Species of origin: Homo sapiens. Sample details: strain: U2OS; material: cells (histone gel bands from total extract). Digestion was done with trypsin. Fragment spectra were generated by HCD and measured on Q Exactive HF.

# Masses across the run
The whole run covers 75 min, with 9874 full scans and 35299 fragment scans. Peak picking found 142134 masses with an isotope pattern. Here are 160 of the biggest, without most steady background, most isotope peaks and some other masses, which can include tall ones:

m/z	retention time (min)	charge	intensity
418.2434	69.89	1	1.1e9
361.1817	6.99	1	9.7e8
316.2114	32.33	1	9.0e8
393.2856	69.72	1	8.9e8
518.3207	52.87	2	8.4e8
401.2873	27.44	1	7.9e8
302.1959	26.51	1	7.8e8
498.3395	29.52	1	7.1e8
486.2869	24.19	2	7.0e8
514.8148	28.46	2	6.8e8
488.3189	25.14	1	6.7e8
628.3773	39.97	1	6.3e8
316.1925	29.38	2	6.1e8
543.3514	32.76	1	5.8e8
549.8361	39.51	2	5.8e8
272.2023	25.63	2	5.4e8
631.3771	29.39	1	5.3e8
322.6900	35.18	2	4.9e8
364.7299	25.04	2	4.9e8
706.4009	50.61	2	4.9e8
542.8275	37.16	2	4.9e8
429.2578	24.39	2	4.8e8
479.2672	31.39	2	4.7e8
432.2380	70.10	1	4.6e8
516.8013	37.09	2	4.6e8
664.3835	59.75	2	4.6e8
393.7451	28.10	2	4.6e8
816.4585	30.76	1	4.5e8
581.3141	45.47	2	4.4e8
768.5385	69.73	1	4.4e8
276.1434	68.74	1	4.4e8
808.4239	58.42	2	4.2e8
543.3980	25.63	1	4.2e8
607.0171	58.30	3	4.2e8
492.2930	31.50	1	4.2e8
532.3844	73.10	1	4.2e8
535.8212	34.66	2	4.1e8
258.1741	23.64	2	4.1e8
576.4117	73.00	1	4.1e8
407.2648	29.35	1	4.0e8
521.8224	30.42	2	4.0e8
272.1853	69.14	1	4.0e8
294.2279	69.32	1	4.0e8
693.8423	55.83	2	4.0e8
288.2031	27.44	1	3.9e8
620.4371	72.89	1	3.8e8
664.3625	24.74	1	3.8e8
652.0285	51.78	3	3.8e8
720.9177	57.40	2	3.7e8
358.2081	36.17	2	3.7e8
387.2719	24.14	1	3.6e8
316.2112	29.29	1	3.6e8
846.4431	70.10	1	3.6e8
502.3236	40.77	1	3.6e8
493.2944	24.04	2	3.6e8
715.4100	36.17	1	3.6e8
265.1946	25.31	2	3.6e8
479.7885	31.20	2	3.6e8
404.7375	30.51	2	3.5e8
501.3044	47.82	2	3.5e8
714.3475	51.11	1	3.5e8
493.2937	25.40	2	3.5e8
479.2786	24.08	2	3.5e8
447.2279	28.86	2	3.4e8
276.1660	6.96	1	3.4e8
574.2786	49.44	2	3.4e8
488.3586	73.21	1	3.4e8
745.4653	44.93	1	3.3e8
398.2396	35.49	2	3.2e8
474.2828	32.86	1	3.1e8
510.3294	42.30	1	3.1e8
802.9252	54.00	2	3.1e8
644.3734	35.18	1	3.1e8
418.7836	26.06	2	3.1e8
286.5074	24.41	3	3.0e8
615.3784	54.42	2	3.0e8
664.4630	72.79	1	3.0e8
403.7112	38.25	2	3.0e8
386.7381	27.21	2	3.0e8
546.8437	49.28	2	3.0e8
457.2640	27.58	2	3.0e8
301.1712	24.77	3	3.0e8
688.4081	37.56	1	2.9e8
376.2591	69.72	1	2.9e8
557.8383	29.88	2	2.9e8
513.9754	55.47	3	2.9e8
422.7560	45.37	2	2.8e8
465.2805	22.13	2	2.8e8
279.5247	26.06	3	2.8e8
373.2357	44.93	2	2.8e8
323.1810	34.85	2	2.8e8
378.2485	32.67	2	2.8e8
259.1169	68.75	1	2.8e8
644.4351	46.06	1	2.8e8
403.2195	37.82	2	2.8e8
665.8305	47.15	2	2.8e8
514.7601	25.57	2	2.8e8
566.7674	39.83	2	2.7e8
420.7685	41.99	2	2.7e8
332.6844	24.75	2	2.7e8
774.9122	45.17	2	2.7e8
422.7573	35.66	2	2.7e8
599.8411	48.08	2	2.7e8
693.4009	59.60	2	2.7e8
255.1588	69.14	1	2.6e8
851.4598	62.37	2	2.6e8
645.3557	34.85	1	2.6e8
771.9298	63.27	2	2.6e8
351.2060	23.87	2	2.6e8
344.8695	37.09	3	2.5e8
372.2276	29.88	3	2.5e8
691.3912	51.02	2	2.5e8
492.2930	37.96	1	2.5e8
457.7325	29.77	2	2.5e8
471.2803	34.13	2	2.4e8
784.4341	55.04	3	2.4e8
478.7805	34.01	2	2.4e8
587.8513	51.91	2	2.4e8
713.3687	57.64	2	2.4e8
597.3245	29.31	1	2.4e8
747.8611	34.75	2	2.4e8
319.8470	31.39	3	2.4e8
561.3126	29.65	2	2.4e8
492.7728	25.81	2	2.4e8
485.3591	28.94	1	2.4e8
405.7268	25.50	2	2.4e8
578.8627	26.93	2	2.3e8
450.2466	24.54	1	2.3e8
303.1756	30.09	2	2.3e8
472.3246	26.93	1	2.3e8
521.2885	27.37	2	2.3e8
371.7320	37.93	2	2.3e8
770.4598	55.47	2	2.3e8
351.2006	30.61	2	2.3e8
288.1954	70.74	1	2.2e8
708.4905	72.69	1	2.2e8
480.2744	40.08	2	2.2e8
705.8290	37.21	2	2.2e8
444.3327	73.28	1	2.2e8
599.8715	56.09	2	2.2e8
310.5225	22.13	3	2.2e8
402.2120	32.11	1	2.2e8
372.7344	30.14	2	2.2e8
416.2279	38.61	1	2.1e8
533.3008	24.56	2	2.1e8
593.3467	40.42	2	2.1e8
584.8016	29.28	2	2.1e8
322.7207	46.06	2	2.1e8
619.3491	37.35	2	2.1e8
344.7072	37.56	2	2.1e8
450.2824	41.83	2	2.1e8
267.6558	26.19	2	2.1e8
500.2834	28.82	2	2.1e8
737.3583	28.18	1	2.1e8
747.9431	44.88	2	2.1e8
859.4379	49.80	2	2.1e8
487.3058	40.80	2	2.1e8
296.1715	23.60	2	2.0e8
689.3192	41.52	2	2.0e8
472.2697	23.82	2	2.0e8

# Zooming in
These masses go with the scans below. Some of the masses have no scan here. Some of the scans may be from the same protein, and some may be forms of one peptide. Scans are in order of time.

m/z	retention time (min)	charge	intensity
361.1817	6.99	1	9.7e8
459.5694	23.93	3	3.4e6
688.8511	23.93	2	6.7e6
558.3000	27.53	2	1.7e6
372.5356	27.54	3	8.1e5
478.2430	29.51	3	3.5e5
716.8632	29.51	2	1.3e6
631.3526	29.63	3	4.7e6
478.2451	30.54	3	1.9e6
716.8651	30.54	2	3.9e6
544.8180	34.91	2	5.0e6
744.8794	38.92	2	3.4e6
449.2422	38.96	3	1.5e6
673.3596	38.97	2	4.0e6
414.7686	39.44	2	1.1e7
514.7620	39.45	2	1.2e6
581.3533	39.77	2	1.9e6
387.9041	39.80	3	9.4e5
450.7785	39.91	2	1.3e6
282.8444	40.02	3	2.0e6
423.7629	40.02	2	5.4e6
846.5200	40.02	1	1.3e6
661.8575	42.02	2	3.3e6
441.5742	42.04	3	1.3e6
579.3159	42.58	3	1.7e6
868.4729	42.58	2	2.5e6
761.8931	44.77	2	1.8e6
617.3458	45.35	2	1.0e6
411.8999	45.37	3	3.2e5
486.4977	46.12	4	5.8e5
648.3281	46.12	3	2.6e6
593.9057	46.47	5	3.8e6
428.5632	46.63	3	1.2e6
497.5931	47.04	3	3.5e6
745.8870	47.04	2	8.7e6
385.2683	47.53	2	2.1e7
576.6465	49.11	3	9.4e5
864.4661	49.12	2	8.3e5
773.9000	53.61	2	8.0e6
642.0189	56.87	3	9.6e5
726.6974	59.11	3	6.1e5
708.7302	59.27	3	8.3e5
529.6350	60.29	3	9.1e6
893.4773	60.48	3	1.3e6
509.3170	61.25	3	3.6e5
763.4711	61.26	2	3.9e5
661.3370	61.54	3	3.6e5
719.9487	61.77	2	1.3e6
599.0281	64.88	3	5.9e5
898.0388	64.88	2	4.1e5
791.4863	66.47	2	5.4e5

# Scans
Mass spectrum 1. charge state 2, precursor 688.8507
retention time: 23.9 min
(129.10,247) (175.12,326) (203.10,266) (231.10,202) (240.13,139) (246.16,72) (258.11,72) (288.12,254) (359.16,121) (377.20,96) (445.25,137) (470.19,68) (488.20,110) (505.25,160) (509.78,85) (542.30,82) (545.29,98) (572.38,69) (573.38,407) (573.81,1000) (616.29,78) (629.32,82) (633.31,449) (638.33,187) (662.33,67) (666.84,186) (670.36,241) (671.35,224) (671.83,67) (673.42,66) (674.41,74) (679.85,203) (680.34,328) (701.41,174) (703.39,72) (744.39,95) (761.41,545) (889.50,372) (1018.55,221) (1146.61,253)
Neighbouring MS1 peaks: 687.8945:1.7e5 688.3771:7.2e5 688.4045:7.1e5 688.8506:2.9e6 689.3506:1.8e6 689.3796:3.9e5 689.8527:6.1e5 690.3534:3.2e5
What each peak is:
y(1)	175.12
y(2)	246.16
y(3)	377.20
y(4)	505.25
y(5)	633.31
y(6)	761.41
y(7)	889.50
y(7)++	445.25
y(8)	1018.55
y(8)++	509.78
y(9)++	545.29
y(10)	1146.61
y(10)++	573.81
y(11)++	638.33
b(2)	231.10
b(3)	288.12
b(4)	359.16
b(5)	488.20
b(6)	616.29
b(7)	744.39
y(11)-H2O++	629.32
b(5)-H2O	470.19
a(2)	203.10
p-H2O++	679.85
p-NH3++	680.34
int. EGA	258.11
Proposed peptides:
* TEGAEKKQQMAR, probability 0.99

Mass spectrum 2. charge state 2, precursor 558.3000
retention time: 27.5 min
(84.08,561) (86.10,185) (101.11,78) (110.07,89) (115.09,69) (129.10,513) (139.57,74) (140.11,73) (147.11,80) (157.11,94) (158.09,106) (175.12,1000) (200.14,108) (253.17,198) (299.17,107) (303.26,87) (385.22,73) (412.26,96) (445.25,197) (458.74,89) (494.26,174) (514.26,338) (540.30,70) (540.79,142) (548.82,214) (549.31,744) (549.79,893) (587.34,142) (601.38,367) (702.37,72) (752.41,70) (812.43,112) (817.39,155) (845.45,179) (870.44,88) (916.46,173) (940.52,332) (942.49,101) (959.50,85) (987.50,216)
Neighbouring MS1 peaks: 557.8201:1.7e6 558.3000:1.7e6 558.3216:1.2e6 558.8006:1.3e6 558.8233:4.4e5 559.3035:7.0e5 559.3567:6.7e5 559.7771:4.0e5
What each peak is:
y(1)	147.11
y(4)	587.34
y(5)	702.37
y(6)	817.39
y(7)	916.46
y(7)++	458.74
y(8)	987.50
y(8)++	494.26
b(2)	200.14
y(1)-H2O	129.10
a(1)	101.11
p-NH3++	549.79
Imm-K-NH3	84.08
Imm-H	110.07
Proposed peptides:
* KAVDDFRHK, probability 0.99
Looks chimeric with: LREDGIQKR (2+, m/z 557.82): y(1) 175.12, b(4) 514.26, y(5) 601.38, b(7) 812.43, y(7) 845.45, b(8) 940.52

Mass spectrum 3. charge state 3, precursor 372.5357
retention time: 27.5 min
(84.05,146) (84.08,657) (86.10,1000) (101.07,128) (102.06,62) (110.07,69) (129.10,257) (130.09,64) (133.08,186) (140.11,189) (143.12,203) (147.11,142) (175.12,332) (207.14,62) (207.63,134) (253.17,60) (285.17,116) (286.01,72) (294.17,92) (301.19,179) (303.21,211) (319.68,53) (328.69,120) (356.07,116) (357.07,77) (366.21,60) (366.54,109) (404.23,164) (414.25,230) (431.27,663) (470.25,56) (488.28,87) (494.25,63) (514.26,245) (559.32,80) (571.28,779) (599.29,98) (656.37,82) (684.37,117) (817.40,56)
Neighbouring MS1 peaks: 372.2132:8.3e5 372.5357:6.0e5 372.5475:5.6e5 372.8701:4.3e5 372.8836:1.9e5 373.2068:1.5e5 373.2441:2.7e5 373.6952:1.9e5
The same neutral mass as scan 2, in a different charge state and at about the same time. The peaks in common include that scan's y(1), y(6) and y(8)++.
What each peak is:
y(1)	147.11
y(4)++	294.17
y(6)	817.40
y(8)++	494.25
y(1)-H2O	129.10
y(1)-NH3	130.09
y(5)-H2O	684.37
Imm-K-NH3	84.08
Imm-H	110.07
Proposed peptides:
* KAVDDFRHK, probability 0.85
* RQGQELSAAR, probability 0.10
More than one sequence is compatible with the scan.

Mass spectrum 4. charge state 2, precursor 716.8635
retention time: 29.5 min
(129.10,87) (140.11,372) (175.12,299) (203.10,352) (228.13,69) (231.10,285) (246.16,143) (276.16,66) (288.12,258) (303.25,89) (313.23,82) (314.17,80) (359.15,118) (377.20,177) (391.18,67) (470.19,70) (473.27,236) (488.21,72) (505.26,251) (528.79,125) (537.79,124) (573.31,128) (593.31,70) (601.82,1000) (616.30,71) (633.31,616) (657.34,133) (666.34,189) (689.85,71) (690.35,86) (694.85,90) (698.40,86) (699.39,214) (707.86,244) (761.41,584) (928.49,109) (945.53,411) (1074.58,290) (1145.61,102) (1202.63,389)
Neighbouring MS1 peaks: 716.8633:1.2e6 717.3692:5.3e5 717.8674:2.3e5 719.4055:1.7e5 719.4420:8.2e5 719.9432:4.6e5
Against scan 1, the neutral mass is about 56.03 Da heavier. Shared peaks include that scan's b(3), b(4), y(1), y(2), y(3), y(4), y(5) and y(6). Shifted by that mass, divided by the ion's charge: scan 1's y(7) to 945.53, y(7)++ to 473.27, y(8) to 1074.58, y(8)++ to 537.79, y(9)++ to 573.31.
What each peak is:
y(1)	175.12
y(2)	246.16
y(3)	377.20
y(4)	505.26
y(5)	633.31
y(6)	761.41
y(7)	945.53
y(7)++	473.27
y(8)	1074.58
y(8)++	537.79
y(9)	1145.61
y(9)++	573.31
y(10)	1202.63
y(10)++	601.82
y(11)++	666.34
b(2)	231.10
b(3)	288.12
b(4)	359.15
y(8)-H2O++	528.79
y(10)-NH3++	593.31
y(11)-H2O++	657.34
b(5)-H2O	470.19
a(2)	203.10
p-H2O++	707.86
int. K[+56.0262]K	313.23
int. EK[+56.0262]	314.17
Proposed peptides:
* TEGAEK[+56.0262]KQQMAR, probability 0.85
* anything else, probability 0.15

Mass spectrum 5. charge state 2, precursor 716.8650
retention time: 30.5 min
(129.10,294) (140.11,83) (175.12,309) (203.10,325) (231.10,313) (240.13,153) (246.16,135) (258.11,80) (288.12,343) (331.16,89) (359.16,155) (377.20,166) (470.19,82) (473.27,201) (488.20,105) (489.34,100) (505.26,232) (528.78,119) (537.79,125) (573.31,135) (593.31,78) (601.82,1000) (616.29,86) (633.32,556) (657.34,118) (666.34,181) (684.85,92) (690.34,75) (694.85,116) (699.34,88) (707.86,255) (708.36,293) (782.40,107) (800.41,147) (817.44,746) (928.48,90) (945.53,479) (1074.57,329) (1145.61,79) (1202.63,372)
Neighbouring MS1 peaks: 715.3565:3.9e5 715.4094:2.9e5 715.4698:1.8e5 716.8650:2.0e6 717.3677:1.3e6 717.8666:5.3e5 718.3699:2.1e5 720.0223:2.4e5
The same precursor as scan 4. A modification may sit on another residue here, which would move the fragments between the two sites. Shared peaks include scan 4's y(7)++, y(8), y(8)++, y(9), y(9)++, y(10), y(10)++ and y(11)++.
What each peak is:
y(1)	175.12
y(2)	246.16
y(3)	377.20
y(4)	505.26
y(5)	633.32
y(6)	817.44
y(7)	945.53
y(7)++	473.27
y(8)	1074.57
y(8)++	537.79
y(9)	1145.61
y(9)++	573.31
y(10)	1202.63
y(10)++	601.82
y(11)++	666.34
b(2)	231.10
b(3)	288.12
b(4)	359.16
b(5)	488.20
b(6)	616.29
b(7)	800.41
y(8)-H2O++	528.78
y(10)-NH3++	593.31
y(11)-H2O++	657.34
b(5)-H2O	470.19
b(7)-H2O	782.40
a(2)	203.10
a(4)	331.16
p-H2O++	707.86
p-NH3++	708.36
int. EGA	258.11
Proposed peptides:
* TEGAEKK[+56.0262]QQMAR, probability 0.90

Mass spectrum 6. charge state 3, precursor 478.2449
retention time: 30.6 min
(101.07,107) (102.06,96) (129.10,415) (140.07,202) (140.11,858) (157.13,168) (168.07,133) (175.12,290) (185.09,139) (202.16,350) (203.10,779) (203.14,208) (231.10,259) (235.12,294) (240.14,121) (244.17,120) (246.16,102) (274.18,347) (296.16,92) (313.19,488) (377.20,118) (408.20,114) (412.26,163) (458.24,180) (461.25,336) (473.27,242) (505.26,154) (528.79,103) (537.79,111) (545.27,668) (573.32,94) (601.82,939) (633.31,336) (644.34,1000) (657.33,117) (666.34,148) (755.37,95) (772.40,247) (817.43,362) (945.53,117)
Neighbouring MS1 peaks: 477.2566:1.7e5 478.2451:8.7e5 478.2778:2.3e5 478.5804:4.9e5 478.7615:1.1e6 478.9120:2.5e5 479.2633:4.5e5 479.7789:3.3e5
The same neutral mass as scan 4, at another charge. A modification may sit on another residue here, which would move the fragments between the two sites. Recurring here: that scan's y(4), y(5), y(7), y(7)++, y(8)++, y(9)++, y(10)++ and y(11)++.
What each peak is:
y(1)	175.12
y(2)	246.16
y(3)	377.20
y(4)	505.26
y(5)	633.31
y(6)	817.43
y(7)	945.53
y(7)++	473.27
y(8)++	537.79
y(9)++	573.32
y(10)++	601.82
y(11)++	666.34
b(2)	231.10
y(8)-H2O++	528.79
y(11)-H2O++	657.33
a(2)	203.10
Imm-Q	101.07
Imm-E	102.06
Proposed peptides:
* TEGAEKK[+56.0262]QQMAR, probability 0.85
* anything else, probability 0.15

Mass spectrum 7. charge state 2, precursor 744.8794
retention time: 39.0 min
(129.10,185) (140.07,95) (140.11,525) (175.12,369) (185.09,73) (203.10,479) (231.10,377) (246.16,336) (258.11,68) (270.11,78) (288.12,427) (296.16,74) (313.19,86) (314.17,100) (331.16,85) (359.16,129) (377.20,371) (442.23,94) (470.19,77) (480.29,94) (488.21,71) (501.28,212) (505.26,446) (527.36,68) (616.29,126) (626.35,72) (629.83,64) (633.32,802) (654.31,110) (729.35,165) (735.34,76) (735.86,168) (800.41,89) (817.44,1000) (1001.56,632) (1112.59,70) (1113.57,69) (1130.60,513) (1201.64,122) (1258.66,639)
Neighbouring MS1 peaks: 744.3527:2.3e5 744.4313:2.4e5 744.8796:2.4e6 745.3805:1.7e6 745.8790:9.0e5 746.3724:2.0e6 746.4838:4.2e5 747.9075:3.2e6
Compared with scan 5, the neutral mass is about 56.03 Da heavier. Shared peaks include scan 5's b(3), b(4), y(1), y(2), y(3), y(4), y(5) and y(6). Shifted by that mass, divided by the ion's charge: scan 5's y(7) to 1001.56, y(7)++ to 501.28, y(8) to 1130.60, y(9) to 1201.64, y(10) to 1258.66.
What each peak is:
y(1)	175.12
y(2)	246.16
y(3)	377.20
y(4)	505.26
y(5)	633.32
y(6)	817.44
y(7)	1001.56
y(7)++	501.28
y(8)	1130.60
y(9)	1201.64
y(10)	1258.66
y(10)++	629.83
b(2)	231.10
b(3)	288.12
b(4)	359.16
y(5)-NH3	616.29
y(6)-NH3	800.41
y(8)-H2O	1112.59
y(8)-NH3	1113.57
b(3)-H2O	270.11
b(5)-H2O	470.19
b(6)-H2O	654.31
a(2)	203.10
a(4)	331.16
int. EGA	258.11
int. EK[+56.0262]-H2O	296.16
int. K[+56.0262]Q	313.19
int. EK[+56.0262]	314.17
int. GAEK[+56.0262]	442.23
int. EK[+56.0262]K[+56.0262]Q	626.35
Proposed peptides:
* TEGAEK[+56.0262]K[+56.0262]QQMAR, probability 0.90

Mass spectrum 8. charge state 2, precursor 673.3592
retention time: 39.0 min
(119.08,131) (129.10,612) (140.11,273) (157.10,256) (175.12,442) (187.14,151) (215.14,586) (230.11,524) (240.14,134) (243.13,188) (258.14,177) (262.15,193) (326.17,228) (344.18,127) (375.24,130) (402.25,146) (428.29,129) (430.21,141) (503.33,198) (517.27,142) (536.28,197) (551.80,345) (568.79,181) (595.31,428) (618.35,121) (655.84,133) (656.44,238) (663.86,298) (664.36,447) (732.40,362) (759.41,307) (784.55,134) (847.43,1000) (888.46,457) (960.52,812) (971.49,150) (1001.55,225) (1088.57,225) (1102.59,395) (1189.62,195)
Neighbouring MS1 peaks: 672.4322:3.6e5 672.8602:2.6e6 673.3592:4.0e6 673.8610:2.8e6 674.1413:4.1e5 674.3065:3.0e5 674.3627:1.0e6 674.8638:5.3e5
What each peak is:
y(1)	175.12
y(2)	262.15
y(4)	503.33
y(6)	732.40
y(7)	847.43
y(8)	960.52
y(9)	1088.57
y(10)	1189.62
y(10)++	595.31
b(2)	157.10
b(3)	258.14
y(9)-NH3++	536.28
b(3)-H2O	240.14
a(2)	129.10
p-H2O++	664.36
int. TQ	230.11
Proposed peptides:
* GVTQIDNDLKSR, probability 0.99

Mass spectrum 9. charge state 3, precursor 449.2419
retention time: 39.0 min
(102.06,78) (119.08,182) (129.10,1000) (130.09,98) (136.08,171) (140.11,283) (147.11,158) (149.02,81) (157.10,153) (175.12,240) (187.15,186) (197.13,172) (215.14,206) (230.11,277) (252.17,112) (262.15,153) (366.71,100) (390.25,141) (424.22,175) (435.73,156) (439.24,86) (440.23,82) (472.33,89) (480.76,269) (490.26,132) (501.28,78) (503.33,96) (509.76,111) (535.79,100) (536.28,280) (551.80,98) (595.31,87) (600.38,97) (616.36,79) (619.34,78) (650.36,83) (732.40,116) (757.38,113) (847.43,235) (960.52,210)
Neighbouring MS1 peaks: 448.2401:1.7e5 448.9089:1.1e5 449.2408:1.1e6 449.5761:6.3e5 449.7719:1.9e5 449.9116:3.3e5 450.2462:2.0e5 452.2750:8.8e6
The same neutral mass as scan 8, at another charge and at about the same time. The peaks in common include scan 8's b(2), y(1), y(2), y(4), y(6), y(7), y(8) and y(10)++.
What each peak is:
y(1)	175.12
y(2)	262.15
y(3)	390.25
y(4)	503.33
y(4)++	252.17
y(6)	732.40
y(6)++	366.71
y(7)	847.43
y(7)++	424.22
y(8)	960.52
y(8)++	480.76
y(10)++	595.31
b(2)	157.10
y(9)-H2O++	535.79
y(9)-NH3++	536.28
a(2)	129.10
int. TQ	230.11
Proposed peptides:
* GVTQIDNDLKSR, probability 0.99

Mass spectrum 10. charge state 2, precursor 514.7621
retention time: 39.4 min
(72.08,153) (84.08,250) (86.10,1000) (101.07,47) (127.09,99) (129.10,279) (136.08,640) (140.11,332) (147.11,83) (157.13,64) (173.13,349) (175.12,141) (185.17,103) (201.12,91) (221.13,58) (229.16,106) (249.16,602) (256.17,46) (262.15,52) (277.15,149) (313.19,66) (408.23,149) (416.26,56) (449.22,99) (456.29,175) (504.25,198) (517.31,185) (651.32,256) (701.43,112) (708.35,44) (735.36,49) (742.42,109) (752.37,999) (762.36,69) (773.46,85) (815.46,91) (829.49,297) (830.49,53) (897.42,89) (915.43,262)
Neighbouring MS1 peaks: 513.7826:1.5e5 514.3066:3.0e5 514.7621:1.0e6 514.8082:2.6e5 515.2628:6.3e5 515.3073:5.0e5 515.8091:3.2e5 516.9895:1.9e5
What each peak is:
y(1)	175.12
y(2)	262.15
y(4)	504.25
y(5)	651.32
y(6)	752.37
y(7)	915.43
b(2)	277.15
y(7)-H2O	897.42
y(7)-H2O++	449.22
a(2)	249.16
Imm-L/I	86.10
Imm-Q	101.07
Imm-Y	136.08
Proposed peptides:
* IYTFNQSR, probability 0.99

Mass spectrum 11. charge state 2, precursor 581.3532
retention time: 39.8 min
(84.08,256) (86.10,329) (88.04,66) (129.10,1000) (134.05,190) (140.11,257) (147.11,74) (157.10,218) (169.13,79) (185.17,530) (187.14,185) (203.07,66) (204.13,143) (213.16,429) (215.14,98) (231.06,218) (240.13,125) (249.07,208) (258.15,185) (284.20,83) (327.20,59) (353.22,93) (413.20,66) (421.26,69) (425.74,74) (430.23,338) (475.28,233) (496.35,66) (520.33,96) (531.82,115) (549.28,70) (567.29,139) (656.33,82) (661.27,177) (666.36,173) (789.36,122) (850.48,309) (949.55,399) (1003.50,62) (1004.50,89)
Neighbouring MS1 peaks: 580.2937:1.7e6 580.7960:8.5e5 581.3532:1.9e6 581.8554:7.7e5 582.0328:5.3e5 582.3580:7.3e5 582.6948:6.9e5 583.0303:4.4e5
What each peak is:
y(1)	147.11
y(2)	204.13
y(4)	430.23
y(5)	567.29
y(6)	666.36
y(7)	850.48
y(7)++	425.74
y(8)	949.55
y(8)++	475.28
y(9)++	531.82
b(2)	213.16
b(4)	496.35
y(1)-H2O	129.10
y(4)-NH3	413.20
y(5)-H2O	549.28
a(2)	185.17
int. VK[+56.0262]	284.20
int. K[+56.0262]VH	421.26
int. VK[+56.0262]VH	520.33
Imm-K-NH3	84.08
Imm-L/I	86.10
Proposed peptides:
* VLVK[+56.0262]VHPEGK, probability 0.90

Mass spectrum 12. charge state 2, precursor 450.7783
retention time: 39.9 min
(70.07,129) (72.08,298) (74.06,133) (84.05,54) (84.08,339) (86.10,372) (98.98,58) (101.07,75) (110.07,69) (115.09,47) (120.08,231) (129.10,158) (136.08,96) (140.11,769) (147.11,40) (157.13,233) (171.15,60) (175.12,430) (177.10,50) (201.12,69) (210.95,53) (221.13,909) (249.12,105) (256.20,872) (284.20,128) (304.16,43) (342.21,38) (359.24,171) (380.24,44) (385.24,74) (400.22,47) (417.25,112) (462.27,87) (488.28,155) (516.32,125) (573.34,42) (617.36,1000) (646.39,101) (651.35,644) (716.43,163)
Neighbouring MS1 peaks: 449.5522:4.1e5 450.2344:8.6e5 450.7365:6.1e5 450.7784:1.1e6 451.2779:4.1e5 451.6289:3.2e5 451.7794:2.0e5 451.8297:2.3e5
What each peak is:
y(1)	175.12
y(2)	304.16
y(3)	417.25
y(4)	516.32
y(5)	617.36
y(6)	716.43
b(2)	284.20
b(3)	385.24
y(3)-NH3	400.22
a(1)	157.13
a(2)	256.20
int. VT	201.12
Imm-V	72.08
Imm-T	74.06
Imm-E-H2O	84.05
Imm-L/I	86.10
Proposed peptides:
* K[+56.0262]VTVIER, probability 0.85
* anything else, probability 0.15

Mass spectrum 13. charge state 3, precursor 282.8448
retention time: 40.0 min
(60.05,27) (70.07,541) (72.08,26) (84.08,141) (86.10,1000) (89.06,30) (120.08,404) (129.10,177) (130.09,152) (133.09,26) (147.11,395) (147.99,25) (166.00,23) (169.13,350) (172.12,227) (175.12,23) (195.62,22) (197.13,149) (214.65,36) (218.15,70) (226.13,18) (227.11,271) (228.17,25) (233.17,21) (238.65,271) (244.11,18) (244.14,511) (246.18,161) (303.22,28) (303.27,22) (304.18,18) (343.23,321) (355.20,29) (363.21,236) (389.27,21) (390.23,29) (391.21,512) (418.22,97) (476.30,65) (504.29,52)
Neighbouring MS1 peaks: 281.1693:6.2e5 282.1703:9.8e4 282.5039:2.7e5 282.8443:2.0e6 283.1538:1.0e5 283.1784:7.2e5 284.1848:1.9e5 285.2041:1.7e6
What each peak is:
y(1)	147.11
y(2)	246.18
y(3)	343.23
y(3)++	172.12
b(2)	244.14
b(3)	391.21
b(4)	504.29
y(1)-H2O	129.10
y(1)-NH3	130.09
y(2)-H2O	228.17
b(2)-H2O	226.13
b(2)-NH3	227.11
a(1)	60.05
a(3)	363.21
a(4)	476.30
int. PV-CO	169.13
int. PV	197.13
int. RF	304.18
Imm-P	70.07
Imm-V	72.08
Imm-K-NH3	84.08
Imm-L/I	86.10
Imm-F	120.08
Proposed peptides:
* SRFLPVK, probability 0.95

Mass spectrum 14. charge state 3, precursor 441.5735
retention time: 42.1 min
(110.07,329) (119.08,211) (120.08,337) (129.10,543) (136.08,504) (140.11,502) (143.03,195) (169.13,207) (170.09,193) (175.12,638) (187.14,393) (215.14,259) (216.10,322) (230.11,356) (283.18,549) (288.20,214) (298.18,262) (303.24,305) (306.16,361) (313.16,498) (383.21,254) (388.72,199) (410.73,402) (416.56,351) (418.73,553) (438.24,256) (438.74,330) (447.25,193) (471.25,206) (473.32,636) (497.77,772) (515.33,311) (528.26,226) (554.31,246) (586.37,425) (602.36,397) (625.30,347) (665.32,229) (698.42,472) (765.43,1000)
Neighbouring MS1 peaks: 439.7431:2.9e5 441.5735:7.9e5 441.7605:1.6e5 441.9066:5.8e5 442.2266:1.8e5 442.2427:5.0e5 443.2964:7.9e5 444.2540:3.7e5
What each peak is:
y(1)	175.12
y(2)	288.20
y(4)	473.32
y(5)	602.36
y(6)	765.43
y(6)++	383.21
y(7)++	447.25
y(8)++	497.77
y(9)++	554.31
b(3)	216.10
y(7)-H2O++	438.24
y(7)-NH3++	438.74
Imm-Y	136.08
Proposed peptides:
* GGTLTQYEGKLR, probability 0.99

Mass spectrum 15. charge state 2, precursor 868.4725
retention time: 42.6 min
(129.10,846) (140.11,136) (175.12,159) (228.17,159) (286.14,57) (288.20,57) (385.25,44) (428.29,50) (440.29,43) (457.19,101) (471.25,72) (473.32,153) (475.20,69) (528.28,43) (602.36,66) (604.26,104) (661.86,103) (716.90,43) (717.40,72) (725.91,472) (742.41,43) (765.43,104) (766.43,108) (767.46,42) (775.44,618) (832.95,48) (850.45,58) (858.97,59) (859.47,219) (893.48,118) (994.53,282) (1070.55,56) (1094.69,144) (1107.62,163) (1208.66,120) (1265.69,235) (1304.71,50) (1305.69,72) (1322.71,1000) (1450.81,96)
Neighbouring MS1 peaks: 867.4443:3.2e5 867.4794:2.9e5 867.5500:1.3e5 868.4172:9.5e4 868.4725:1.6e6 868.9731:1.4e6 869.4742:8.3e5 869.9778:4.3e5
Compared with scan 14, the neutral mass is about 413.23 Da heavier. Shared peaks include that scan's y(1), y(2), y(4), y(5) and y(6).
What each peak is:
y(1)	175.12
y(2)	288.20
y(4)	473.32
y(5)	602.36
y(6)	765.43
y(7)	893.48
y(8)	994.53
y(9)	1107.62
y(10)	1208.66
y(11)	1265.69
y(12)	1322.71
y(12)++	661.86
y(13)	1450.81
y(13)++	725.91
y(14)++	775.44
y(15)++	832.95
b(3)	286.14
b(5)	471.25
b(6)	528.28
b(8)	742.41
y(12)-NH3	1305.69
y(13)-H2O++	716.90
y(13)-NH3++	717.40
y(14)-H2O++	766.43
p-H2O++	859.47
int. VK	228.17
Proposed peptides:
* ADVKGGTLTQYEGKLR, probability 0.99

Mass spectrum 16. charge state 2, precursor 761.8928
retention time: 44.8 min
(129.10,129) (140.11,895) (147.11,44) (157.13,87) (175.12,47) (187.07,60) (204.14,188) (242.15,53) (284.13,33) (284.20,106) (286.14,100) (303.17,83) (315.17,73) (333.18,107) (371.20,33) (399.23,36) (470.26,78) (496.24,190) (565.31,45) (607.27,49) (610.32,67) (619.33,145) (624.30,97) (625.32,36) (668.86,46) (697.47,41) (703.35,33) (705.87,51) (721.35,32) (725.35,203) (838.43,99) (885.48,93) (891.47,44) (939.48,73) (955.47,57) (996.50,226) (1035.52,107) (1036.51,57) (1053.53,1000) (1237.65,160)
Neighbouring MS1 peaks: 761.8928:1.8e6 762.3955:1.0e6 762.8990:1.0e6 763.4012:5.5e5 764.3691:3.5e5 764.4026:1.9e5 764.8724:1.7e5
Against scan 15, the neutral mass is about 213.16 Da lighter. The peaks in common include that scan's b(3). Moved by the same mass, divided by the ion's charge: that scan's y(13) to 1237.65 (y(11) here), y(13)++ to 619.33 (y(11)++ here), y(14)++ to 668.86 (y(12)++ here).
What each peak is:
y(1)	147.11
y(2)	204.14
y(3)	333.18
y(4)	496.24
y(5)	624.30
y(6)	725.35
y(7)	838.43
y(8)	939.48
y(9)	996.50
y(10)	1053.53
y(11)	1237.65
y(11)++	619.33
y(12)++	668.86
b(2)	187.07
b(3)	286.14
b(4)	470.26
y(1)-H2O	129.10
y(3)-H2O	315.17
y(5)-NH3	607.27
y(10)-H2O	1035.52
y(10)-NH3	1036.51
y(11)-H2O++	610.32
int. K[+56.0262]G	242.15
int. VK[+56.0262]	284.20
int. DVK[+56.0262]	399.23
Proposed peptides:
* ADVK[+56.0262]GGTLTQYEGK, probability 0.90

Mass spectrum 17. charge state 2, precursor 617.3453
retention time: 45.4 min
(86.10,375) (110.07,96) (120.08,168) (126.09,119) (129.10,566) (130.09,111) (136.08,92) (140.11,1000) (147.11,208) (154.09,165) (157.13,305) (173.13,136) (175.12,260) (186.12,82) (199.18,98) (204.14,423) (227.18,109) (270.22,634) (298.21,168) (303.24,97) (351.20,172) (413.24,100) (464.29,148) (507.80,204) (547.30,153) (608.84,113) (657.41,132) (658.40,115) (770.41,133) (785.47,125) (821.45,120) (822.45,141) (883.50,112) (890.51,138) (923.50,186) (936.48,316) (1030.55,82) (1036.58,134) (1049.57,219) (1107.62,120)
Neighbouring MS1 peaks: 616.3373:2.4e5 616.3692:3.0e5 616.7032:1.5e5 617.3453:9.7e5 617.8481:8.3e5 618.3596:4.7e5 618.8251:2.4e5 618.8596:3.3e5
What each peak is:
y(1)	147.11
y(2)	204.14
y(3)	351.20
y(4)	464.29
y(7)	821.45
y(8)	936.48
y(9)	1049.57
b(2)	298.21
b(3)	413.24
b(6)	770.41
b(7)	883.50
b(8)	1030.55
y(1)-H2O	129.10
y(1)-NH3	130.09
y(2)-H2O	186.12
a(1)	157.13
a(2)	270.22
p-NH3++	608.84
Imm-L/I	86.10
Imm-F	120.08
Proposed peptides:
* K[+56.0262]LDNKDLFGK, probability 0.85
* anything else, probability 0.15

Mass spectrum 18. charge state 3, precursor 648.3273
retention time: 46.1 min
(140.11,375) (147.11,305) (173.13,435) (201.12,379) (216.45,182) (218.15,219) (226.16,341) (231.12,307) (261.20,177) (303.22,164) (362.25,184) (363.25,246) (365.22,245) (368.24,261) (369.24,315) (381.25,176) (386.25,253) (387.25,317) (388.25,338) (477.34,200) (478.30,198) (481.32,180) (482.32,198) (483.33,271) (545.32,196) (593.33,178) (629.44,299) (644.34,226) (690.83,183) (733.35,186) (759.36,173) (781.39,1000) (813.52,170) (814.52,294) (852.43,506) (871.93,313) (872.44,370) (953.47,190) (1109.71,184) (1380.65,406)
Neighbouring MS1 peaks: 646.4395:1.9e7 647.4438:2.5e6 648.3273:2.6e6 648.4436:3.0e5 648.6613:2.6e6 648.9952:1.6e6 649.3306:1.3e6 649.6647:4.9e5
What each peak is:
y(1)	147.11
y(2)	218.15
y(3)	365.22
y(4)	478.30
y(5)	593.33
y(7)	781.39
y(8)	852.43
y(9)	953.47
y(13)	1380.65
y(13)++	690.83
y(14)++	759.36
y(16)++	871.93
b(2)	201.12
b(14)++	733.35
b(5)-H2O	545.32
a(2)	173.13
int. PK	226.16
y(16)++ iso1	872.44
Proposed peptides:
* LSPKHPESNTAGMDIFAK, probability 0.99

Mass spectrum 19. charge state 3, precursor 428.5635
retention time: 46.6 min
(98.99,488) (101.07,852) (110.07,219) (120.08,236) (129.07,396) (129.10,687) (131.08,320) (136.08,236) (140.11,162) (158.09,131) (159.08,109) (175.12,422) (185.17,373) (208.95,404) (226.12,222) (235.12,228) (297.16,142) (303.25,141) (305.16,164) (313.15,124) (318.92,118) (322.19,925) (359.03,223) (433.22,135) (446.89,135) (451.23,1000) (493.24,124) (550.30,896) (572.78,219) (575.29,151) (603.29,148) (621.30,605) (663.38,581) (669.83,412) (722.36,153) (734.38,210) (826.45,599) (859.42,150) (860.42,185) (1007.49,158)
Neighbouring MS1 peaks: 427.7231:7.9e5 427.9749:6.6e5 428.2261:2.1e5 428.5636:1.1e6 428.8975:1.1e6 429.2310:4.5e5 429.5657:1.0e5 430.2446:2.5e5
What each peak is:
y(1)	175.12
y(2)	322.19
y(3)	451.23
y(3)++	226.12
y(4)	550.30
y(5)	663.38
y(6)	826.45
b(2)	129.07
b(6)	621.30
b(7)	734.38
y(1)-NH3	158.09
y(2)-NH3	305.16
y(3)-H2O	433.22
b(6)-H2O	603.29
a(2)	101.07
int. AS-CO	131.08
int. AS	159.08
int. SNKY	493.24
Imm-F	120.08
Imm-Y	136.08
Proposed peptides:
* GASNKYLVEFR, probability 0.99

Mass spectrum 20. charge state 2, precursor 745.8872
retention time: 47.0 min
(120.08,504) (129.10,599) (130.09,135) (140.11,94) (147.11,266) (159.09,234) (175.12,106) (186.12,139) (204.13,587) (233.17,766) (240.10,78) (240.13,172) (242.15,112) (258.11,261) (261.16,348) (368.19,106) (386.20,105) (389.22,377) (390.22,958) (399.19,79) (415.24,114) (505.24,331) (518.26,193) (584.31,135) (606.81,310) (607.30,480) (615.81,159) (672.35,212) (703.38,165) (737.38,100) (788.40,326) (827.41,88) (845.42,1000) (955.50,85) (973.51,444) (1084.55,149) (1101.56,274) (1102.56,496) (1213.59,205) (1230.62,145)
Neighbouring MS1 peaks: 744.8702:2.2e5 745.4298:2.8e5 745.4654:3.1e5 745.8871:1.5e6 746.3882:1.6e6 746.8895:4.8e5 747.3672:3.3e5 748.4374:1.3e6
What each peak is:
y(1)	147.11
y(2)	204.13
y(3)	390.22
y(4)	505.24
y(7)	788.40
y(8)	845.42
y(9)	973.51
y(10)	1102.56
y(11)	1230.62
y(11)++	615.81
y(12)++	672.35
b(2)	261.16
b(3)	389.22
b(4)	518.26
b(6)	703.38
b(10)	1101.56
y(1)-H2O	129.10
y(1)-NH3	130.09
y(2)-H2O	186.12
y(8)-H2O	827.41
y(9)-H2O	955.50
y(11)-NH3	1213.59
y(11)-H2O++	606.81
y(11)-NH3++	607.30
a(2)	233.17
int. QE-H2O	240.10
int. LQ	242.15
int. QE	258.11
int. QEK-H2O	368.19
int. QEK	386.20
int. PSVD	399.19
Imm-F	120.08
Imm-W	159.09
Proposed peptides:
* FLQEKGPSVDWGK, probability 0.99

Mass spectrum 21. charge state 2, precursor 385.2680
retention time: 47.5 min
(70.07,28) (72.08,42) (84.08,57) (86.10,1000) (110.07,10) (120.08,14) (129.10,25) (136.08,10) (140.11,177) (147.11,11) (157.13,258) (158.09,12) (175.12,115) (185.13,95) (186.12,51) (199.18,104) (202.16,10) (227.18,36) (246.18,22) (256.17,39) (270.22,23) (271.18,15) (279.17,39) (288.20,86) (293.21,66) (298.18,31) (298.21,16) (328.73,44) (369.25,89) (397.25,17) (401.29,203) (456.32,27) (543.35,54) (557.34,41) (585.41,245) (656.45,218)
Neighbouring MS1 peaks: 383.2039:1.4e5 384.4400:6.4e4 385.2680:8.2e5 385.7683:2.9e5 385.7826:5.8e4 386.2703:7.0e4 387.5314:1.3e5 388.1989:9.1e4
What each peak is:
y(1)	175.12
y(2)	288.20
y(3)	401.29
y(6)	656.45
y(6)++	328.73
b(2)	227.18
b(3)	298.21
b(4)	369.25
y(1)-NH3	158.09
y(2)-NH3	271.18
a(2)	199.18
a(3)	270.22
int. IA-CO	157.13
int. IA	185.13
int. IAA	256.17
Imm-L/I	86.10
Proposed peptides:
* LIAALLR, probability 0.75
* anything else, probability 0.25

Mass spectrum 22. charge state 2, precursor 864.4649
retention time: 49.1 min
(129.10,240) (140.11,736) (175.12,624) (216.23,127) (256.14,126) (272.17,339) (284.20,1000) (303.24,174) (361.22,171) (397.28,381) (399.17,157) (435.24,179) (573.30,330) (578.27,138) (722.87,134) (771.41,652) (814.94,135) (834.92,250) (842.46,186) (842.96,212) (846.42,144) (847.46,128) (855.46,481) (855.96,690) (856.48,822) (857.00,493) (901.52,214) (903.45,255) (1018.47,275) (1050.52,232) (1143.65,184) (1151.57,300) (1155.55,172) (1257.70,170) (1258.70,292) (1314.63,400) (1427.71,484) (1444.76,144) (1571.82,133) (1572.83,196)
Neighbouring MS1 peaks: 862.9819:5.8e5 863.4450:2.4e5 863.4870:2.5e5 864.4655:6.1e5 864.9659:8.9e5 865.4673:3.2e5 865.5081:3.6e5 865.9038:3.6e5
What each peak is:
y(1)	175.12
y(2)	272.17
y(3)	435.24
y(11)	1444.76
y(11)++	722.87
y(12)++	814.94
b(2)	284.20
b(3)	397.28
y(7)-NH3	903.45
y(8)-NH3	1050.52
y(9)-NH3	1151.57
y(10)-NH3	1314.63
y(11)-NH3	1427.71
p-H2O++	855.46
p-NH3++	855.96
Proposed peptides:
* VK[+56.0262]IYTFNQSRYPR, probability 0.90

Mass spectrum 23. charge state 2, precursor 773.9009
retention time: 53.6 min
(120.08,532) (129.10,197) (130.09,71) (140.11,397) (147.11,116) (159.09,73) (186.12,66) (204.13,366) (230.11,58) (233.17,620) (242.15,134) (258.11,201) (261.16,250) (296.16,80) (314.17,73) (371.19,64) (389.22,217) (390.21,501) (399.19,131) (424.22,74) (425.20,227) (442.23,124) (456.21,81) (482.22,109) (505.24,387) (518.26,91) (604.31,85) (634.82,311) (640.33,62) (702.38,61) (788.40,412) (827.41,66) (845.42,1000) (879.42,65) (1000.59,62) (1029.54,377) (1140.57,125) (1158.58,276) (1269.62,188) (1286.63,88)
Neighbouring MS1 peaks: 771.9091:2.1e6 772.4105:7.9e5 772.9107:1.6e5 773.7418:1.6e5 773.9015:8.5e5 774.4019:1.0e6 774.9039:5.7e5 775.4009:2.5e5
Against scan 20, this peptide measures about 56.03 Da heavier. Shared peaks include that scan's b(3), b(4), y(1), y(2), y(3), y(4), y(7) and y(8). Moved by the same mass: that scan's y(9) to 1029.54, y(10) to 1158.58, y(11) to 1286.63.
What each peak is:
y(1)	147.11
y(2)	204.13
y(3)	390.21
y(4)	505.24
y(5)	604.31
y(7)	788.40
y(8)	845.42
y(9)	1029.54
y(10)	1158.58
y(11)	1286.63
b(2)	261.16
b(3)	389.22
b(4)	518.26
b(5)	702.38
y(1)-H2O	129.10
y(1)-NH3	130.09
y(2)-H2O	186.12
y(8)-H2O	827.41
y(11)-NH3	1269.62
y(11)-H2O++	634.82
a(2)	233.17
int. QE-CO	230.11
int. LQ	242.15
int. QE	258.11
int. EK[+56.0262]-H2O	296.16
int. EK[+56.0262]	314.17
int. LQE	371.19
int. PSVD	399.19
int. QEK[+56.0262]-H2O	424.22
int. QEK[+56.0262]	442.23
Imm-F	120.08
Imm-W	159.09
Proposed peptides:
* FLQEK[+56.0262]GPSVDWGK, probability 0.90

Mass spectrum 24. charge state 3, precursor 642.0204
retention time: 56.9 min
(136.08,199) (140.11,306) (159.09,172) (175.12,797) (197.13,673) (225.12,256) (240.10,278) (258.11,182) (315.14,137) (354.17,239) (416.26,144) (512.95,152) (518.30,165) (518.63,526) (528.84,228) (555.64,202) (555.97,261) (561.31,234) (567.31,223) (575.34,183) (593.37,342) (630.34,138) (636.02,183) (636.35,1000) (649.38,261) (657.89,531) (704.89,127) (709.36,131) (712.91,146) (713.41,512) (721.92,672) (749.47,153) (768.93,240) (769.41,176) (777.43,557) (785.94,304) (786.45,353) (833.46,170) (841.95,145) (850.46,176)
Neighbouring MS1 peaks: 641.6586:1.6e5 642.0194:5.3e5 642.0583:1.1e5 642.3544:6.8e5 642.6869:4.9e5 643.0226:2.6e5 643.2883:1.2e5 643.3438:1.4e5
What each peak is:
y(1)	175.12
y(4)	575.34
y(8)++	528.84
y(9)++	593.37
y(10)++	657.89
y(11)++	721.92
y(12)++	785.94
y(13)++	850.46
y(13)+++	567.31
b(2)	225.12
b(3)	354.17
y(10)-NH3++	649.38
y(11)-H2O++	712.91
y(11)-NH3++	713.41
y(12)-NH3++	777.43
y(13)-NH3++	841.95
a(2)	197.13
p-H2O+++	636.02
p-NH3+++	636.35
int. EQ-H2O	240.10
int. EQ	258.11
y(12)++ iso1	786.45
Proposed peptides:
* [-17.0265]-QLEQQEEILRVPFRR, probability 0.99

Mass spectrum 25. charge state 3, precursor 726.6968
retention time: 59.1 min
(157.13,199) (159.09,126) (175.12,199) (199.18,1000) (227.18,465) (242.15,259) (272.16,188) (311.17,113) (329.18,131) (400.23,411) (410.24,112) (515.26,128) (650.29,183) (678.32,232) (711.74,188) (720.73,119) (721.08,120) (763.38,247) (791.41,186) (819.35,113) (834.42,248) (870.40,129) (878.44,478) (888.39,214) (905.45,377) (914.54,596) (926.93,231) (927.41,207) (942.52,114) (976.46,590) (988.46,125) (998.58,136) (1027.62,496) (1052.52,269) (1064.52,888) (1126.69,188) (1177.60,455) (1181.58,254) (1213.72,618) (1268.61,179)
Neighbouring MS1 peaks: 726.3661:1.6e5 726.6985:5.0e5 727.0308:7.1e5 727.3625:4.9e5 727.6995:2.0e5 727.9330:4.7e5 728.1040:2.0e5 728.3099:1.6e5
What each peak is:
y(1)	175.12
y(4)	400.23
y(5)	515.26
y(6)	678.32
y(7)	791.41
y(8)	878.44
y(9)	1064.52
y(10)	1177.60
y(16)++	926.93
y(17)++	976.46
b(2)	227.18
a(2)	199.18
Imm-W	159.09
Proposed peptides:
* IIVDDDDSKIWSLYDAGPR, probability 0.99

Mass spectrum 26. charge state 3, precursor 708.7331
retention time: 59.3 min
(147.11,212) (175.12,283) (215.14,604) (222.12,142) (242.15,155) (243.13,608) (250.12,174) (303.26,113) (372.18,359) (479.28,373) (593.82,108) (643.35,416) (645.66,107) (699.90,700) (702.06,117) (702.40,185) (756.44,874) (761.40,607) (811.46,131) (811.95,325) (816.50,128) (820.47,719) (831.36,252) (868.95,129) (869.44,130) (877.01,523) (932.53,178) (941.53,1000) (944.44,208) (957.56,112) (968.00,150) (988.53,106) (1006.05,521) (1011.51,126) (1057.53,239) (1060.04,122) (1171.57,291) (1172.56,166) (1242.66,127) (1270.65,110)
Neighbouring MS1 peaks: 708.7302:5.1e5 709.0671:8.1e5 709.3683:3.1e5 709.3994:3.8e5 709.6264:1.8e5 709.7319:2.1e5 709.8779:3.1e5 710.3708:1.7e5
What each peak is:
y(1)	175.12
y(7)	957.56
y(7)++	479.28
y(9)++	593.82
y(10)++	643.35
y(11)++	699.90
y(12)++	756.44
y(13)++	820.47
y(14)++	877.01
y(15)++	941.53
y(16)++	1006.05
b(2)	243.13
b(3)	372.18
y(13)-H2O++	811.46
y(13)-NH3++	811.95
y(15)-H2O++	932.53
a(2)	215.14
int. LQ	242.15
Proposed peptides:
* IEELQLIVNDK[+56.0262]SQNLRR, probability 0.80
* anything else, probability 0.20

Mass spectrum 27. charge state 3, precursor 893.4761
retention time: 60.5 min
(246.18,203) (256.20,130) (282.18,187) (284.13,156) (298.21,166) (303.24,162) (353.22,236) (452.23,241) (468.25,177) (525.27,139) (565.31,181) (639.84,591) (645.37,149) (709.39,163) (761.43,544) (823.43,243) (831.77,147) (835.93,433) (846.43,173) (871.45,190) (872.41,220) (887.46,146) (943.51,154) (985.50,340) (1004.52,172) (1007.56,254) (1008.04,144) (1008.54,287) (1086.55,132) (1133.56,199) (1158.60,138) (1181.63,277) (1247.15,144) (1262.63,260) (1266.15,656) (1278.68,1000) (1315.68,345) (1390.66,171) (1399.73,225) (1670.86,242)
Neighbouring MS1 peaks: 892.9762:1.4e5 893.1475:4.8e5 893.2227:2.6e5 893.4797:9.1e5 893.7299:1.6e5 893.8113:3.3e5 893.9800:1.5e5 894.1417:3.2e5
What each peak is:
y(2)	246.18
y(10)	1181.63
y(11)	1278.68
y(11)++	639.84
y(15)	1670.86
y(15)++	835.93
y(16)++	871.45
y(23)++	1247.15
y(23)+++	831.77
b(2)	282.18
b(3)	353.22
b(4)	468.25
b(6)	709.39
b(7)	823.43
b(9)	1007.56
b(13)	1399.73
b(23)++	1266.15
p-NH3+++	887.46
int. PAD	284.13
int. PADLQ	525.27
Proposed peptides:
* [+56.0262]-KPADLQNLAPGTHPPFITFNSEVK via the M+1 peak, probability 0.35
* K[+56.0262]PADLQNLAPGTHPPFITFNSEVK via the M+1 peak, probability 0.35
* anything else, probability 0.30
The site of the modification is ambiguous.

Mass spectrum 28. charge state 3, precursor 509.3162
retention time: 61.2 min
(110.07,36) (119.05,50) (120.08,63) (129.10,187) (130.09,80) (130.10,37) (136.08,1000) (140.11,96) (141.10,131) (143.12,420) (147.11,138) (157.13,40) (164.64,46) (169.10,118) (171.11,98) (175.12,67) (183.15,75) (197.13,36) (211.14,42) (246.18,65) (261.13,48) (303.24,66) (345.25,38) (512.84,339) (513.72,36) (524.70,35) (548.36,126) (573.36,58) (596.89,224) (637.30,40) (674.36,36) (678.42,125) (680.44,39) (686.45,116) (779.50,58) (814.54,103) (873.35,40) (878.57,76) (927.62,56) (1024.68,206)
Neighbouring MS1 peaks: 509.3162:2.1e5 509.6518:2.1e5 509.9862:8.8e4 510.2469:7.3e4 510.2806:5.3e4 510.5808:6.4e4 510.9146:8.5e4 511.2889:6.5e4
What each peak is:
y(1)	147.11
y(2)	246.18
y(3)	345.25
y(5)	573.36
y(6)	686.45
y(7)	814.54
y(8)	927.62
y(9)	1024.68
y(9)++	512.84
y(10)++	548.36
y(11)++	596.89
y(12)++	678.42
b(2)	171.11
y(1)-H2O	129.10
y(1)-NH3	130.09
a(2)	143.12
int. PA-CO	141.10
int. PA	169.10
int. PL-CO	183.15
int. PL	211.14
int. YP	261.13
int. PLKIID	680.44
Imm-Y	136.08
Proposed peptides:
* GLYPAPLKIIDVVK, probability 0.99

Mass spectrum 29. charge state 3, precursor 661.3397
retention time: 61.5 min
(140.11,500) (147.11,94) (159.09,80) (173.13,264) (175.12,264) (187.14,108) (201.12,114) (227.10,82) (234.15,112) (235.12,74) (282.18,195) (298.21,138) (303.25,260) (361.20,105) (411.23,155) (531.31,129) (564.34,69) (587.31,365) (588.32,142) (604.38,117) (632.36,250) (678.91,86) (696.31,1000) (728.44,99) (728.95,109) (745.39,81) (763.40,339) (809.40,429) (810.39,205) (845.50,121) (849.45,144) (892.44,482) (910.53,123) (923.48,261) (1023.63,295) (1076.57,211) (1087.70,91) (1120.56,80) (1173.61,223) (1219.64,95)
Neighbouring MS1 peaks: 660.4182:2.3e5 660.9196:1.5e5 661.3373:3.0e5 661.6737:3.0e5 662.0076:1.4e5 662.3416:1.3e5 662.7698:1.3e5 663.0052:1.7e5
What each peak is:
y(1)	175.12
y(2)	361.20
y(4)	531.31
y(5)	632.36
y(6)	763.40
y(7)	892.44
y(8)	1076.57
y(9)	1173.61
y(9)++	587.31
b(5)	696.31
b(6)	809.40
b(9)	1219.64
y(6)-H2O	745.39
int. PK[+56.0262]	282.18
int. PK[+56.0262]E	411.23
Imm-W	159.09
Proposed peptides:
* YRNFDIPK[+56.0262]EMTGIWR, probability 0.90

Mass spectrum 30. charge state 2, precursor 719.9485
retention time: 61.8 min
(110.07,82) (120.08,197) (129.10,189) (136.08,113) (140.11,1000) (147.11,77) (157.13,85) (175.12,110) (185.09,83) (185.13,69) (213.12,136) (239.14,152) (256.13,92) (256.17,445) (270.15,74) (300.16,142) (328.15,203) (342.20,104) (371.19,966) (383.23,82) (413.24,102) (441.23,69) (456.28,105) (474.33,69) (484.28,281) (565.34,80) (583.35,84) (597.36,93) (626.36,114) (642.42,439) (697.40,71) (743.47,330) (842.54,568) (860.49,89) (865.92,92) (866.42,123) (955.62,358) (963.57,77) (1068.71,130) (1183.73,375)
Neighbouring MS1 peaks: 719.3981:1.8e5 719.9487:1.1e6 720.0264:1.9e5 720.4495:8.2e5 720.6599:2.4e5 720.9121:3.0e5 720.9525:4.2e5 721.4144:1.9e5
What each peak is:
y(1)	147.11
y(4)	474.33
y(6)	642.42
y(7)	743.47
y(8)	842.54
y(9)	955.62
y(10)	1068.71
y(11)	1183.73
b(2)	256.17
b(3)	371.19
b(4)	484.28
b(5)	597.36
y(1)-H2O	129.10
b(2)-NH3	239.14
a(4)	456.28
int. TPA	270.15
int. K[+56.0262]D	300.16
int. DLI	342.20
int. PATI	383.23
int. K[+56.0262]DL	413.24
Proposed peptides:
* AK[+56.0262]DLIVTPATILK, probability 0.90

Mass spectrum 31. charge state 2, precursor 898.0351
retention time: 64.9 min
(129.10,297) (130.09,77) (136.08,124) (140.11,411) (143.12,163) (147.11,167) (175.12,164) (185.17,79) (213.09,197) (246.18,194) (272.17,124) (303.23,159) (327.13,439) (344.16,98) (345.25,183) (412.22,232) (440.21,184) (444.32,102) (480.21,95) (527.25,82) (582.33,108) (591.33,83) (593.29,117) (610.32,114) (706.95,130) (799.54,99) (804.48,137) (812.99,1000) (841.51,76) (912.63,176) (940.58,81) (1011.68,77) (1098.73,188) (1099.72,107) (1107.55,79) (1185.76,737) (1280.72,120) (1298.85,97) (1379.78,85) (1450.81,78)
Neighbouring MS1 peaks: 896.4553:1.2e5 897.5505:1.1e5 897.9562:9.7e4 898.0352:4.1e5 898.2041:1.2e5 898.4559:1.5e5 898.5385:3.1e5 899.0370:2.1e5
What each peak is:
y(1)	147.11
y(2)	246.18
y(3)	345.25
y(4)	444.32
y(7)	799.54
y(8)	912.63
y(9)	1011.68
y(10)	1098.73
y(11)	1185.76
y(12)	1298.85
y(13)++	706.95
y(15)++	812.99
b(6)	610.32
y(1)-H2O	129.10
y(1)-NH3	130.09
y(15)-NH3++	804.48
b(5)-NH3	480.21
b(6)-NH3	593.29
a(2)	143.12
a(6)	582.33
int. PD	213.09
int. PDN	327.13
int. LPDN	440.21
int. PDNIS	527.25
Proposed peptides:
* GLPDNISSVLNKLVVVK, probability 0.99

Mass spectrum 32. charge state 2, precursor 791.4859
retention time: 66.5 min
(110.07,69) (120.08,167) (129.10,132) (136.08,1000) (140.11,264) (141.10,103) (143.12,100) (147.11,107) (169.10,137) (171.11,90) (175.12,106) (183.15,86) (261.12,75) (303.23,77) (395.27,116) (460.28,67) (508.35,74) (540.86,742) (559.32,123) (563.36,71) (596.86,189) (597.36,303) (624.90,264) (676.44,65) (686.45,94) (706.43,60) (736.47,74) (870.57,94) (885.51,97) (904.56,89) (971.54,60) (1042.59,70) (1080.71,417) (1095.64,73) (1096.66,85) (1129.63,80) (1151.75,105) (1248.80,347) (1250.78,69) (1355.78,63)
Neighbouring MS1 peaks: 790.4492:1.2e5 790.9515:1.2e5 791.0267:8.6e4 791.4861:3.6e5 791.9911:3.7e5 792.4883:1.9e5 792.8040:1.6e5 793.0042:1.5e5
Relative to scan 28, this peptide measures about 56.03 Da heavier. Shared peaks include scan 28's b(2), y(1) and y(6). Shifted by that mass, divided by the ion's charge: that scan's y(7) to 870.57, y(9) to 1080.71, y(9)++ to 540.86, y(11)++ to 624.90, y(12)++ to 706.43.
What each peak is:
y(1)	147.11
y(4)	460.28
y(6)	686.45
y(7)	870.57
y(9)	1080.71
y(9)++	540.86
y(10)	1151.75
y(11)	1248.80
y(11)++	624.90
y(12)++	706.43
b(2)	171.11
y(1)-H2O	129.10
a(2)	143.12
int. PA-CO	141.10
int. PA	169.10
int. YP	261.12
int. PLK[+56.0262]	395.27
int. PLK[+56.0262]I	508.35
int. PAPLK[+56.0262]	563.36
int. PAPLK[+56.0262]I	676.44
int. PLK[+56.0262]IID	736.47
Imm-Y	136.08
Proposed peptides:
* GLYPAPLK[+56.0262]IIDVVK, probability 0.90

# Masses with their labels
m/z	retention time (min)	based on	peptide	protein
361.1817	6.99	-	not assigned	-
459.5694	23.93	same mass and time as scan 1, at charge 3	TEGAEKKQQMAR	YWHAZ
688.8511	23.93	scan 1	TEGAEKKQQMAR	YWHAZ
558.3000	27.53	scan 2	KAVDDFRHK	ATP6V1C1
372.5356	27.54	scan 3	KAVDDFRHK	ATP6V1C1
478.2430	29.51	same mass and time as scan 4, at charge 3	TEGAEK[+56.0262]KQQMAR	YWHAZ
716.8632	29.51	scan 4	TEGAEK[+56.0262]KQQMAR	YWHAZ
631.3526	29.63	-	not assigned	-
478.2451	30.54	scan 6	TEGAEKK[+56.0262]QQMAR	YWHAZ
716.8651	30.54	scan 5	TEGAEKK[+56.0262]QQMAR	YWHAZ
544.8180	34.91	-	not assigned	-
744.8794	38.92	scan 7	TEGAEK[+56.0262]K[+56.0262]QQMAR	YWHAZ
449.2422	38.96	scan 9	GVTQIDNDLKSR	ATP6V1C1
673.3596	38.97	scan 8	GVTQIDNDLKSR	ATP6V1C1
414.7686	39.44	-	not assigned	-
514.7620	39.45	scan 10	IYTFNQSR	UGP2
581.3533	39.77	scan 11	VLVK[+56.0262]VHPEGK	PSMC5
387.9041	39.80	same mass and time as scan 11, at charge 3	VLVK[+56.0262]VHPEGK	PSMC5
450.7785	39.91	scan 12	K[+56.0262]VTVIER	SQLE
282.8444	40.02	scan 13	SRFLPVK	UGP2
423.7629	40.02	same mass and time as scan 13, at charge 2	SRFLPVK	UGP2
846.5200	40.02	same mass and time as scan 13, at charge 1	SRFLPVK	UGP2
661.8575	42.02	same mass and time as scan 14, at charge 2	GGTLTQYEGKLR	UGP2
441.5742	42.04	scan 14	GGTLTQYEGKLR	UGP2
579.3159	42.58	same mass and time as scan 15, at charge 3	ADVKGGTLTQYEGKLR	UGP2
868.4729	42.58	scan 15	ADVKGGTLTQYEGKLR	UGP2
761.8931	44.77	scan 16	ADVK[+56.0262]GGTLTQYEGK	UGP2
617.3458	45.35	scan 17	K[+56.0262]LDNKDLFGK	CPNE3
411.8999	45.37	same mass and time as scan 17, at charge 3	K[+56.0262]LDNKDLFGK	CPNE3
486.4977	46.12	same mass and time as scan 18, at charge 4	LSPKHPESNTAGMDIFAK	CLIC4
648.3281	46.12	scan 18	LSPKHPESNTAGMDIFAK	CLIC4
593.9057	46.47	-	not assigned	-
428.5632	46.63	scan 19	GASNKYLVEFR	ADRM1
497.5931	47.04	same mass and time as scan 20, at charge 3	FLQEKGPSVDWGK	UGP2
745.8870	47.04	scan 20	FLQEKGPSVDWGK	UGP2
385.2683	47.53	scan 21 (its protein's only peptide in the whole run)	LIAALLR (uncertain)	OXCT2 (or a close relative), if the peptide is right (rests on one peptide)
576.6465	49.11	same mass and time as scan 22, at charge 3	VK[+56.0262]IYTFNQSRYPR	UGP2
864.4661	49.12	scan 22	VK[+56.0262]IYTFNQSRYPR	UGP2
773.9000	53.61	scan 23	FLQEK[+56.0262]GPSVDWGK	UGP2
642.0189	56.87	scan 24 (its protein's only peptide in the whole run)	[-17.0265]-QLEQQEEILRVPFRR	ERLEC1 (rests on one peptide)
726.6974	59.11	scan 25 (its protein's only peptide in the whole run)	IIVDDDDSKIWSLYDAGPR	SPG21 (rests on one peptide)
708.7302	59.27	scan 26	IEELQLIVNDK[+56.0262]SQNLRR (uncertain)	PSMC5, if the peptide is right
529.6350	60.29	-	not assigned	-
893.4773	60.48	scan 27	[+56.0262]-KPADLQNLAPGTHPPFITFNSEVK via the M+1 peak (only a guess)	CLIC4, if the peptide is right
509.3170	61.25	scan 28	GLYPAPLKIIDVVK	HADHA
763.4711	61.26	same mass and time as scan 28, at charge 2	GLYPAPLKIIDVVK	HADHA
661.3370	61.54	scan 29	YRNFDIPK[+56.0262]EMTGIWR	CLIC4
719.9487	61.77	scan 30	AK[+56.0262]DLIVTPATILK	BCAT1
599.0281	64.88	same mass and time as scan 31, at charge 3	GLPDNISSVLNKLVVVK	UGP2
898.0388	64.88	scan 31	GLPDNISSVLNKLVVVK	UGP2
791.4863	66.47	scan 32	GLYPAPLK[+56.0262]IIDVVK	HADHA

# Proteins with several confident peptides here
- Scans 2, 3, 8 and 9: 2 peptides of V-type proton ATPase subunit C 1 (ATP6V1C1, P21283). These scans cover residues 128-139 and 232-240 of its 382 residues.
- Scans 10, 13, 14, 15, 16, 20, 22, 23 and 31: 8 peptides of UTP--glucose-1-phosphate uridylyltransferase (UGP2, Q16851). These scans cover residues 65-77, 96-112, 183-195, 288-303 and 390-396 of its 508 residues.
- Scans 18 and 29: 2 peptides of Chloride intracellular channel protein 4 (CLIC4, Q9Y696). These scans cover residues 107-124 and 205-219 of its 253 residues. Scan 27 may belong here too.